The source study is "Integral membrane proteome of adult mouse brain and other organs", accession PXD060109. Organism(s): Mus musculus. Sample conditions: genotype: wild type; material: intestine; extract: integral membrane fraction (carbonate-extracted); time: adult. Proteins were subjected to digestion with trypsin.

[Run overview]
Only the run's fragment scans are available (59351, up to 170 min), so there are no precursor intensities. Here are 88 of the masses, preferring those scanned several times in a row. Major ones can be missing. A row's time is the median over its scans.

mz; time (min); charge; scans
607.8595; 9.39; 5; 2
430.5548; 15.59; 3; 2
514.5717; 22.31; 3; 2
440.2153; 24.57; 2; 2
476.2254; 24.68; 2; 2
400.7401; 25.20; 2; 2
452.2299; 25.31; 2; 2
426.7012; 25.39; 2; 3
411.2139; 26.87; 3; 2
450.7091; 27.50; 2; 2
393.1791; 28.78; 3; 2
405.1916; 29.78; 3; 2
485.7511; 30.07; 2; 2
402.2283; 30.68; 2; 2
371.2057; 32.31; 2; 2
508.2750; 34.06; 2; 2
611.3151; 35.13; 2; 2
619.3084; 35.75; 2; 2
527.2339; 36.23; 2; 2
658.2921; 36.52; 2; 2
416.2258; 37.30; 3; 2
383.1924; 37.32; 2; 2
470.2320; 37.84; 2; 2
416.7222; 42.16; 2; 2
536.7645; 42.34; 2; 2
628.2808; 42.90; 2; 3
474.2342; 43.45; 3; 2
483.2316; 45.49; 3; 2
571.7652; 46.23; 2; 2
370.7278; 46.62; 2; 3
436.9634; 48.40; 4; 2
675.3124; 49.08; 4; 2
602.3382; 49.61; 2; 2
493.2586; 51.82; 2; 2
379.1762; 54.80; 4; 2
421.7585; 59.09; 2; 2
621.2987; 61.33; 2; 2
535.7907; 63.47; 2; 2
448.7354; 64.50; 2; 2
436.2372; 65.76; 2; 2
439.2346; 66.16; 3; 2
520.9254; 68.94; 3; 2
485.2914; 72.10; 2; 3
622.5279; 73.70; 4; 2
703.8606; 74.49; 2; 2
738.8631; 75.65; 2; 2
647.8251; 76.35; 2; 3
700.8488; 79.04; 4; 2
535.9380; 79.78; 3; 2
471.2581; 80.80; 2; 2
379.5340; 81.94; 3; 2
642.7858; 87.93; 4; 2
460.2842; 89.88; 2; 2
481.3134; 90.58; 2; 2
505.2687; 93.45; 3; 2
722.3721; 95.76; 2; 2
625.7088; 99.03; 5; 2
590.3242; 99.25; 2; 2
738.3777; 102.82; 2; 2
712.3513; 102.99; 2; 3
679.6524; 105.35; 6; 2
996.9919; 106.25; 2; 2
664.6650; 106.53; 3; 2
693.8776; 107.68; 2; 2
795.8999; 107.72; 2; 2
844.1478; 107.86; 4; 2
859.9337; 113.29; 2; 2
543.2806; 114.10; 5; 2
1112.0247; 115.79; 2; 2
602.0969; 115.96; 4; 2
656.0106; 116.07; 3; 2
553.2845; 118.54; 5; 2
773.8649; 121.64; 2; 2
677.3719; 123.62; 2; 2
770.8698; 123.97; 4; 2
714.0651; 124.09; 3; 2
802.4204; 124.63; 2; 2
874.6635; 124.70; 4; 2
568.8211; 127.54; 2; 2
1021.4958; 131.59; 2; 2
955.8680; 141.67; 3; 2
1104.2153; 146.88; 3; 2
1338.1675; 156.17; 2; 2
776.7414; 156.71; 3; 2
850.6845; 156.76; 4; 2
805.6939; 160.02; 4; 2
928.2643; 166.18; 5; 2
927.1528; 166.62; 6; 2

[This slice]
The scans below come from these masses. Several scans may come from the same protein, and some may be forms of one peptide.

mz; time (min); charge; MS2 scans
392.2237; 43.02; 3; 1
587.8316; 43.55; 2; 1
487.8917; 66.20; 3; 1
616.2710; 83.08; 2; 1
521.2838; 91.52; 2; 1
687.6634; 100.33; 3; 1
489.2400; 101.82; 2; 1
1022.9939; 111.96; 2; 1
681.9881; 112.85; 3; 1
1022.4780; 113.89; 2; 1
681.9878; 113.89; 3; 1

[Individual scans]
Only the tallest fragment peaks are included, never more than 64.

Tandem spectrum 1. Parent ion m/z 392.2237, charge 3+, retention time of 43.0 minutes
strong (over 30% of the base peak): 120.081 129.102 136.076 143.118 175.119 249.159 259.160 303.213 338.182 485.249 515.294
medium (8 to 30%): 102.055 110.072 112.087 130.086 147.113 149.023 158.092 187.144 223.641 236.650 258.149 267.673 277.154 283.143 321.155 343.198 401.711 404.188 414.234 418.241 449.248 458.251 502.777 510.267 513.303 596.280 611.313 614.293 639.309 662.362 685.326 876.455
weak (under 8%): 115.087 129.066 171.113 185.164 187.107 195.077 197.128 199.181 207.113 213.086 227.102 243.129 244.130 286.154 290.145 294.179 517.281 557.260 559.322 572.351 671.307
Matched peaks:
m/z 175.119: y1 +R
m/z 303.213: y2 +K
m/z 418.241: y3 +D
m/z 515.294: y4 +P
m/z 258.149: y4++
m/z 662.362: y5 +F
m/z 876.455: y7 +DV
m/z 502.777: y8++ +K
m/z 171.113: b2 +AV
m/z 414.234: b4 +KD
m/z 513.303: b5 +V
m/z 158.092: y1-NH3
m/z 143.118: a2
m/z 343.198: int(VKD)
m/z 112.087: imm R-NH3
m/z 120.081: imm F
Peptide candidates:
* AVKDVFPDKR | confident, 99%
Source protein: Sucrase-isomaltase, intestinal (Mgam, A0A571BF69)

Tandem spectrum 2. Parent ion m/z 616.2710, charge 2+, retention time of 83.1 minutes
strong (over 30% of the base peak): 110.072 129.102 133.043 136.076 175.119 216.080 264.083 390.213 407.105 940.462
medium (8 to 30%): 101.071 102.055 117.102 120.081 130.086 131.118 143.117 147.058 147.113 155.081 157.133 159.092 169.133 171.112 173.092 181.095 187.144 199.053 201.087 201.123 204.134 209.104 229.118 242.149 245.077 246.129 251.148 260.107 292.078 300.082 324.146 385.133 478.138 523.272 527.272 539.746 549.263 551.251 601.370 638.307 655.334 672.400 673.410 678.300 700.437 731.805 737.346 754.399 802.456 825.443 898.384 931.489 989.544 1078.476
Matched peaks:
m/z 147.113: y1 +K
m/z 204.134: y2 +G
m/z 390.213: y3 +W
m/z 527.272: y4 +H
m/z 655.334: y5 +Q
m/z 754.399: y6 +V
m/z 825.443: y7 +A
m/z 940.462: y8 +D
m/z 292.078: b2 +C[Carbamidomethyl]M
m/z 407.105: b3 +D
m/z 478.138: b4 +A
m/z 129.102: y1-H2O
m/z 130.086: y1-NH3
m/z 638.307: y5-NH3
m/z 133.043: a1
m/z 264.083: a2
m/z 101.071: imm Q
m/z 110.072: imm H
m/z 159.092: imm W
Peptide candidates:
* C[Carbamidomethyl]MDAVQHWGK | confident, 99%
Source protein: Sucrase-isomaltase, intestinal (Mgam, A0A571BF69)

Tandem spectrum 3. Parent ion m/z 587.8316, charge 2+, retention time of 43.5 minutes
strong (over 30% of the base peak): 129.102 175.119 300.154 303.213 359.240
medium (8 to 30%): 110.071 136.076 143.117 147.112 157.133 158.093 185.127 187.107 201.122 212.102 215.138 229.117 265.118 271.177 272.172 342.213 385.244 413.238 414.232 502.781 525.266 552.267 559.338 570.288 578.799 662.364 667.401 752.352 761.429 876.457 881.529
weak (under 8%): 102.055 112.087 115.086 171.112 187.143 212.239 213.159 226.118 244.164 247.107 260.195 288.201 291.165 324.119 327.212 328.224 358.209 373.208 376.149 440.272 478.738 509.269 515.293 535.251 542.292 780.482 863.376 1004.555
The same neutral mass as scan 1, at another charge. The peaks in common include scan 1's b2, b4, y1, y2, y4, y5, y7 and y8++.
Matched peaks:
m/z 175.119: y1 +R
m/z 303.213: y2 +K
m/z 515.293: y4 +PD
m/z 662.364: y5 +F
m/z 761.429: y6 +V
m/z 876.457: y7 +D
m/z 1004.555: y8 +K
m/z 502.781: y8++
m/z 171.112: b2 +AV
m/z 414.232: b4 +KD
m/z 158.093: y1-NH3
m/z 143.117: a2
m/z 112.087: imm R-NH3
Peptide candidates:
* AVKDVFPDKR | confident, 99%
Source protein: Sucrase-isomaltase, intestinal (Mgam, A0A571BF69)
Probably mixed in: EYTINIHKR [z=2] - y3 440.272, y5 667.401, y6 780.482, y7 881.529

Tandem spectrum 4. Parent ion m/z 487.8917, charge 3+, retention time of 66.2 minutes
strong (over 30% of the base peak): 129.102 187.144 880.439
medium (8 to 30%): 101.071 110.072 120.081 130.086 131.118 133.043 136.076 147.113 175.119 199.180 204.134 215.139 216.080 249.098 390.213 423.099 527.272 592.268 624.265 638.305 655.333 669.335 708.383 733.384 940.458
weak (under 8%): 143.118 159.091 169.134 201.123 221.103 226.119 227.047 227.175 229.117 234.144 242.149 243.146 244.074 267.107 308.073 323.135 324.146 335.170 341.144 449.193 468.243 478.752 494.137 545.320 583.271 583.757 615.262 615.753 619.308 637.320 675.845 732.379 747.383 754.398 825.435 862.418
Compared with scan 2, the neutral mass is about 230.13 Da heavier. The peaks in common include that scan's y1, y2, y3, y4, y5, y6, y7 and y8.
Matched peaks:
m/z 147.113: y1 +K
m/z 204.134: y2 +G
m/z 390.213: y3 +W
m/z 527.272: y4 +H
m/z 655.333: y5 +Q
m/z 754.398: y6 +V
m/z 825.435: y7 +A
m/z 940.458: y8 +D
m/z 624.265: y10++ +C[Carbamidomethyl]M[Oxidation]
m/z 215.139: b2 +TL
m/z 129.102: y1-H2O
m/z 130.086: y1-NH3
m/z 638.305: y5-NH3
m/z 592.268: y10-CH4SO++
m/z 615.262: y10-H2O++
m/z 615.753: y10-NH3++
m/z 187.144: a2
m/z 423.099: int(C[Carbamidomethyl]M[Oxidation]D)
m/z 494.137: int(C[Carbamidomethyl]M[Oxidation]DA)
m/z 101.071: imm Q
m/z 110.072: imm H
m/z 133.043: imm C(cam)
m/z 159.091: imm W
Peptide candidates:
* TLC[Carbamidomethyl]M[Oxidation]DAVQHWGK | confident, 99%
Source protein: Sucrase-isomaltase, intestinal (Mgam, A0A571BF69)

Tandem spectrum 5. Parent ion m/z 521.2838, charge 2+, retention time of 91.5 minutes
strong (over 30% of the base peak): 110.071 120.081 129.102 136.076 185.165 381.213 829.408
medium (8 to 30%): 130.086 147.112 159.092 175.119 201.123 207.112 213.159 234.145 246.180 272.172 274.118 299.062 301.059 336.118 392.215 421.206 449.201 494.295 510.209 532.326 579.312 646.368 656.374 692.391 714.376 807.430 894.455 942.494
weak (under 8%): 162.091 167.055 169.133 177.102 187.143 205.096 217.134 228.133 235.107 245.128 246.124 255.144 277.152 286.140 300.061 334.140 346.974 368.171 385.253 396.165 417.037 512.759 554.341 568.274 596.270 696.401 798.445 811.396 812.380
Matched peaks:
m/z 147.112: y1 +K
m/z 234.145: y2 +S
m/z 381.213: y3 +F
m/z 494.295: y4 +L
m/z 714.376: y6 +GY
m/z 829.408: y7 +D
m/z 942.494: y8 +L
m/z 213.159: b2 +VL
m/z 129.102: y1-H2O
m/z 130.086: y1-NH3
m/z 811.396: y7-H2O
m/z 812.380: y7-NH3
m/z 185.165: a2
m/z 207.112: int(FS-CO)
m/z 235.107: int(FS)
m/z 277.152: int(YL)
m/z 286.140: int(LDG)
m/z 336.118: int(DGY)
m/z 449.201: int(LDGY)
m/z 120.081: imm F
m/z 136.076: imm Y
Peptide candidates:
* VLDGYLFSK | confident, 99%
Source protein: Sucrase-isomaltase, intestinal (Mgam, A0A571BF69)

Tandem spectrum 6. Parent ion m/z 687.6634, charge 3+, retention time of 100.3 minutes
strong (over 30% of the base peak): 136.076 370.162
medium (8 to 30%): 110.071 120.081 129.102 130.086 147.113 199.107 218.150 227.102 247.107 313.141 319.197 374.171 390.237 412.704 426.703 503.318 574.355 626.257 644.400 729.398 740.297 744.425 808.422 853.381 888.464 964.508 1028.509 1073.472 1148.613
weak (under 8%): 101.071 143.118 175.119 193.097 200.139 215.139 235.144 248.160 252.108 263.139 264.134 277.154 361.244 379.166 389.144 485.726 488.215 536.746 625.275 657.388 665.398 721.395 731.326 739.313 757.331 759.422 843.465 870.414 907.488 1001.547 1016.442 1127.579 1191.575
Matched peaks:
m/z 147.113: y1 +K
m/z 218.150: y2 +A
m/z 319.197: y3 +T
m/z 390.237: y4 +A
m/z 503.318: y5 +I
m/z 574.355: y6 +A
m/z 721.395: y7 +M[Oxidation]
m/z 808.422: y8 +S
m/z 1028.509: y10 +GY
m/z 1191.575: y11 +Y
m/z 757.331: b6
m/z 379.166: b6++
m/z 870.414: b7 +L
m/z 129.102: y1-H2O
m/z 130.086: y1-NH3
m/z 200.139: y2-H2O
m/z 657.388: y7-CH4SO
m/z 744.425: y8-CH4SO
m/z 907.488: y9-CH4SO
m/z 964.508: y10-CH4SO
m/z 1127.579: y11-CH4SO
m/z 389.144: b3-H2O
m/z 488.215: b4-H2O
m/z 625.275: b5-H2O
m/z 626.257: b5-NH3
m/z 313.141: b5-H2O++
m/z 739.313: b6-H2O
m/z 740.297: b6-NH3
m/z 370.162: b6-H2O++
m/z 853.381: b7-NH3
m/z 426.703: b7-H2O++
m/z 1016.442: b8-NH3
m/z 1073.472: b9-NH3
m/z 536.746: b9-H2O++
m/z 101.071: a1
m/z 264.134: a2
m/z 252.108: int(HN)
m/z 277.154: int(LY)
m/z 110.071: imm H
m/z 136.076: imm Y
Peptide candidates:
* QYDVHNLYGYSM[Oxidation]AIATAK | confident, 99%
Source protein: Sucrase-isomaltase, intestinal (Mgam, A0A571BF69)
Probably mixed in: PEFLEDPSVLTK [z=2] - b2 227.102, y2 248.160, y3 361.244, b3 374.171, y6 644.400, b6 731.326, y7 759.422, y8 888.464, y9 1001.547, y10 1148.613

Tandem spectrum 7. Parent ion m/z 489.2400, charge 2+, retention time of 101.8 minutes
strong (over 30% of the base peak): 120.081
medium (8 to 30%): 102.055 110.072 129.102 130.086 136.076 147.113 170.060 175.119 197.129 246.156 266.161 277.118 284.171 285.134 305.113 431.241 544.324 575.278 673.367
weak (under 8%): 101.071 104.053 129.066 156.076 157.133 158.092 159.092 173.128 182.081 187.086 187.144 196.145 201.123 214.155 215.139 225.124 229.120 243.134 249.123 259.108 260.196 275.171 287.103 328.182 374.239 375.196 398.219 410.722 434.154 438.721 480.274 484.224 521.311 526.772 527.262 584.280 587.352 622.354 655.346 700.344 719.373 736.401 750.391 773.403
Matched peaks:
m/z 147.113: y1 +K
m/z 284.171: y2 +H
m/z 431.241: y3 +F
m/z 544.324: y4 +L
m/z 673.367: y5 +E
m/z 410.722: y6++ +F
m/z 305.113: b2 +[Formyl]-EF
m/z 434.154: b3 +E
m/z 129.102: y1-H2O
m/z 130.086: y1-NH3
m/z 266.161: y2-H2O
m/z 328.182: y5-H2O++
m/z 287.103: b2-H2O
m/z 277.118: a2
m/z 215.139: int(EL-CO)
m/z 225.124: int(EL-H2O)
m/z 243.134: int(EL)
m/z 285.134: int(FH)
m/z 398.219: int(LFH)
m/z 527.262: int(ELFH)
m/z 102.055: imm E
m/z 110.072: imm H
m/z 120.081: imm F
Peptide candidates:
* [Formyl]-EFELFHK | probable, 90%
Source protein: Sucrase-isomaltase, intestinal (Mgam, A0A571BF69)

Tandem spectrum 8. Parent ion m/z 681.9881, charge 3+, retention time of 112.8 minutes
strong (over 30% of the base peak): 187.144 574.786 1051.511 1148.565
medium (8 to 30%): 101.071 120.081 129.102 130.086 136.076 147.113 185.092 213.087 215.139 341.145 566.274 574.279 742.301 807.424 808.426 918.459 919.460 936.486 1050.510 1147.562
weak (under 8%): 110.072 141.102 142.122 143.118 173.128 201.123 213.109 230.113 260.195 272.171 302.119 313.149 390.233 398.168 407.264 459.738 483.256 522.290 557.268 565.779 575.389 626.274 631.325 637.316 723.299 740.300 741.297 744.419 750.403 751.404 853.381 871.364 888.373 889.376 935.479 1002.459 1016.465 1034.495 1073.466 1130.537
Relative to scan 6, the neutral mass is about 17.03 Da lighter. The peaks in common include that scan's y1, y4 and y8. Moved by the same mass: scan 6's b6 to 740.300, b7 to 853.381.
Matched peaks:
m/z 147.113: y1 +K
m/z 390.233: y4 +ATA
m/z 808.426: y8
m/z 740.300: b6
m/z 853.381: b7 +L
m/z 1073.466: b9 +YG
m/z 129.102: y1-H2O
m/z 130.086: y1-NH3
m/z 201.123: y2-NH3
m/z 744.419: y8-CH4SO
m/z 101.071: imm Q
m/z 110.072: imm H
m/z 136.076: imm Y
Peptide candidates:
* [Gln->pyro-Glu]-QYDVHNLYGYSM[Oxidation]AIATAK | probable, 90%
Source protein: Sucrase-isomaltase, intestinal (Mgam, A0A571BF69)
Probably mixed in: TLPDQGLDDFLK [z=2] - b2 215.139, y2 260.195, y3 407.264, y4 522.290, y5 637.316, y6 750.403, y7 807.424, y8 935.479, y9 1050.510, y10 1147.562

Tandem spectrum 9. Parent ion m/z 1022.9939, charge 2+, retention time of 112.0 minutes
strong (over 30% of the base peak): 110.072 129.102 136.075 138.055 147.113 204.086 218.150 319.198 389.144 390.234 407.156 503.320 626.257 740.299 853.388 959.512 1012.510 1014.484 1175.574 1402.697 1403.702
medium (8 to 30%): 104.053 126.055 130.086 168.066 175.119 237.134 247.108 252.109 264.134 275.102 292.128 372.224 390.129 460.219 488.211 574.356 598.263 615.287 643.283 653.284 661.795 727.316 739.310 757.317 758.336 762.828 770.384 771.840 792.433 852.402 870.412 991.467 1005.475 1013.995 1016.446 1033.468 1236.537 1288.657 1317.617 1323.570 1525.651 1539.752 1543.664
Against scan 6, the neutral mass is about 16.00 Da lighter. The peaks in common include scan 6's b6, b7, y1, y2, y3, y4, y5 and y6. Shifted by that mass: that scan's y8 to 792.433, y10 to 1012.510, y11 to 1175.574.
Matched peaks:
m/z 147.113: y1 +K
m/z 218.150: y2 +A
m/z 319.198: y3 +T
m/z 390.234: y4 +A
m/z 503.320: y5 +I
m/z 574.356: y6 +A
m/z 792.433: y8 +SM
m/z 1012.510: y10 +GY
m/z 1175.574: y11 +Y
m/z 1288.657: y12 +L
m/z 1402.697: y13 +N
m/z 1539.752: y14 +H
m/z 770.384: y14++
m/z 292.128: b2 +QY
m/z 407.156: b3 +D
m/z 643.283: b5 +VH
m/z 757.317: b6 +N
m/z 870.412: b7 +L
m/z 1033.468: b8 +Y
m/z 771.840: b13++
m/z 129.102: y1-H2O
m/z 130.086: y1-NH3
m/z 372.224: y4-H2O
m/z 275.102: b2-NH3
m/z 389.144: b3-H2O
m/z 390.129: b3-NH3
m/z 488.211: b4-H2O
m/z 626.257: b5-NH3
m/z 739.310: b6-H2O
m/z 740.299: b6-NH3
m/z 852.402: b7-H2O
m/z 853.388: b7-NH3
m/z 1016.446: b8-NH3
m/z 1236.537: b10-NH3
m/z 1323.570: b11-NH3
m/z 661.795: b11-H2O++
m/z 727.316: b12-H2O++
m/z 1525.651: b13-NH3
m/z 762.828: b13-H2O++
m/z 264.134: a2
m/z 615.287: a5
m/z 1005.475: a8
m/z 1013.995: precursor-H2O++
m/z 1014.484: precursor-NH3++
m/z 237.134: int(VH)
m/z 252.109: int(HN)
m/z 104.053: imm M
m/z 110.072: imm H
m/z 136.075: imm Y
m/z 1403.702: y13 isotope
Peptide candidates:
* QYDVHNLYGYSMAIATAK | confident, 99%
Source protein: Sucrase-isomaltase, intestinal (Mgam, A0A571BF69)

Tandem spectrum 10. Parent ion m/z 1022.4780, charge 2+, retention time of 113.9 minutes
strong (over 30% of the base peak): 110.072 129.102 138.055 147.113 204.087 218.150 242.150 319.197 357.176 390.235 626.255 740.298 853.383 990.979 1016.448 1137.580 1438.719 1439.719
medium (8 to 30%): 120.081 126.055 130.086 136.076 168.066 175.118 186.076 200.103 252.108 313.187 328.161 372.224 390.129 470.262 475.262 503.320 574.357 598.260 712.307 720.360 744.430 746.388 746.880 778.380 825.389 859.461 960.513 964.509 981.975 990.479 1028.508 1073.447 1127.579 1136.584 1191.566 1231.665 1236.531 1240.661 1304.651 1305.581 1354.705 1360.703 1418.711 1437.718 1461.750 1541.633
The same neutral mass as scan 8, in a different charge state. The peaks in common include that scan's b6, b7, y1 and y4.
Matched peaks:
m/z 147.113: y1 +K
m/z 218.150: y2 +A
m/z 319.197: y3 +T
m/z 390.235: y4 +A
m/z 503.320: y5 +I
m/z 574.357: y6 +A
m/z 1028.508: y10
m/z 1191.566: y11 +Y
m/z 1304.651: y12 +L
m/z 778.380: y14++ +HN
m/z 390.129: b3 +[Gln->pyro-Glu]-QYD
m/z 626.255: b5 +VH
m/z 740.298: b6 +N
m/z 853.383: b7 +L
m/z 1016.448: b8 +Y
m/z 1236.531: b10 +GY
m/z 1541.633: b13 +SM[Oxidation]A
m/z 129.102: y1-H2O
m/z 130.086: y1-NH3
m/z 372.224: y4-H2O
m/z 744.430: y8-CH4SO
m/z 964.509: y10-CH4SO
m/z 1127.579: y11-CH4SO
m/z 1240.661: y12-CH4SO
m/z 1354.705: y13-CH4SO
m/z 598.260: a5
m/z 712.307: a6
m/z 825.389: a7
m/z 990.479: precursor-CH4SO++
m/z 252.108: int(HN)
m/z 110.072: imm H
m/z 136.076: imm Y
m/z 990.979: precursor-CH4SO++ isotope
Peptide candidates:
* [Gln->pyro-Glu]-QYDVHNLYGYSM[Oxidation]AIATAK | confident, 99%
Source protein: Sucrase-isomaltase, intestinal (Mgam, A0A571BF69)

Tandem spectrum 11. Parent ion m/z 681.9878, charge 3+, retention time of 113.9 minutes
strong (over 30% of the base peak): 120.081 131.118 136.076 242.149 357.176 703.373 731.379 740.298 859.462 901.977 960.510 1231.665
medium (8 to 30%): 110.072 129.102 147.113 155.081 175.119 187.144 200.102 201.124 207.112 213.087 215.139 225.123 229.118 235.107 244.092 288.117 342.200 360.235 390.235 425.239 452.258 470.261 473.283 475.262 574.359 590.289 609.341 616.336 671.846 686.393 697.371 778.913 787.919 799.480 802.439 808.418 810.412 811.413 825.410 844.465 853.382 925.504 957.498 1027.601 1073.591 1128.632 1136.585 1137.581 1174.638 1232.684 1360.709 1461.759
Same neutral mass as scan 10, at another charge and at about the same time. The peaks in common include scan 10's b6, b7, y1, y4 and y6.
Matched peaks:
m/z 147.113: y1 +K
m/z 390.235: y4 +ATA
m/z 574.359: y6 +AI
m/z 808.418: y8 +SM[Oxidation]
m/z 740.298: b6
m/z 853.382: b7 +L
m/z 129.102: y1-H2O
m/z 201.124: y2-NH3
m/z 703.373: y7-H2O
m/z 110.072: imm H
m/z 136.076: imm Y
Peptide candidates:
* [Gln->pyro-Glu]-QYDVHNLYGYSM[Oxidation]AIATAK | probable, 90%
Source protein: Sucrase-isomaltase, intestinal (Mgam, A0A571BF69)
Probably mixed in: YATDLLNVALNR [z=2] - y1 175.119, b2 235.107, y4 473.283, y6 686.393, y7 799.480, y10 1128.632

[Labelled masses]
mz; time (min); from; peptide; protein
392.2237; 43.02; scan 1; AVKDVFPDKR; Mgam
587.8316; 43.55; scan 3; AVKDVFPDKR; Mgam
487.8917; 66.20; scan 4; TLC[Carbamidomethyl]M[Oxidation]DAVQHWGK; Mgam
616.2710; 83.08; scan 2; C[Carbamidomethyl]MDAVQHWGK; Mgam
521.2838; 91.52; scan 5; VLDGYLFSK; Mgam
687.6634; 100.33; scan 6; QYDVHNLYGYSM[Oxidation]AIATAK; Mgam
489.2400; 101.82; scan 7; [Formyl]-EFELFHK; Mgam
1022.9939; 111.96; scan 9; QYDVHNLYGYSMAIATAK; Mgam
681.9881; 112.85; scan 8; [Gln->pyro-Glu]-QYDVHNLYGYSM[Oxidation]AIATAK; Mgam
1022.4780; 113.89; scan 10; [Gln->pyro-Glu]-QYDVHNLYGYSM[Oxidation]AIATAK; Mgam
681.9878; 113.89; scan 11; [Gln->pyro-Glu]-QYDVHNLYGYSM[Oxidation]AIATAK; Mgam

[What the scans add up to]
- Scans 1, 2, 3, 4, 5, 6, 7, 8, 9, 10 and 11: 6 peptides of Sucrase-isomaltase, intestinal (Mgam, A0A571BF69). These scans cover residues 487-493 and 532-580 of its 3616 residues.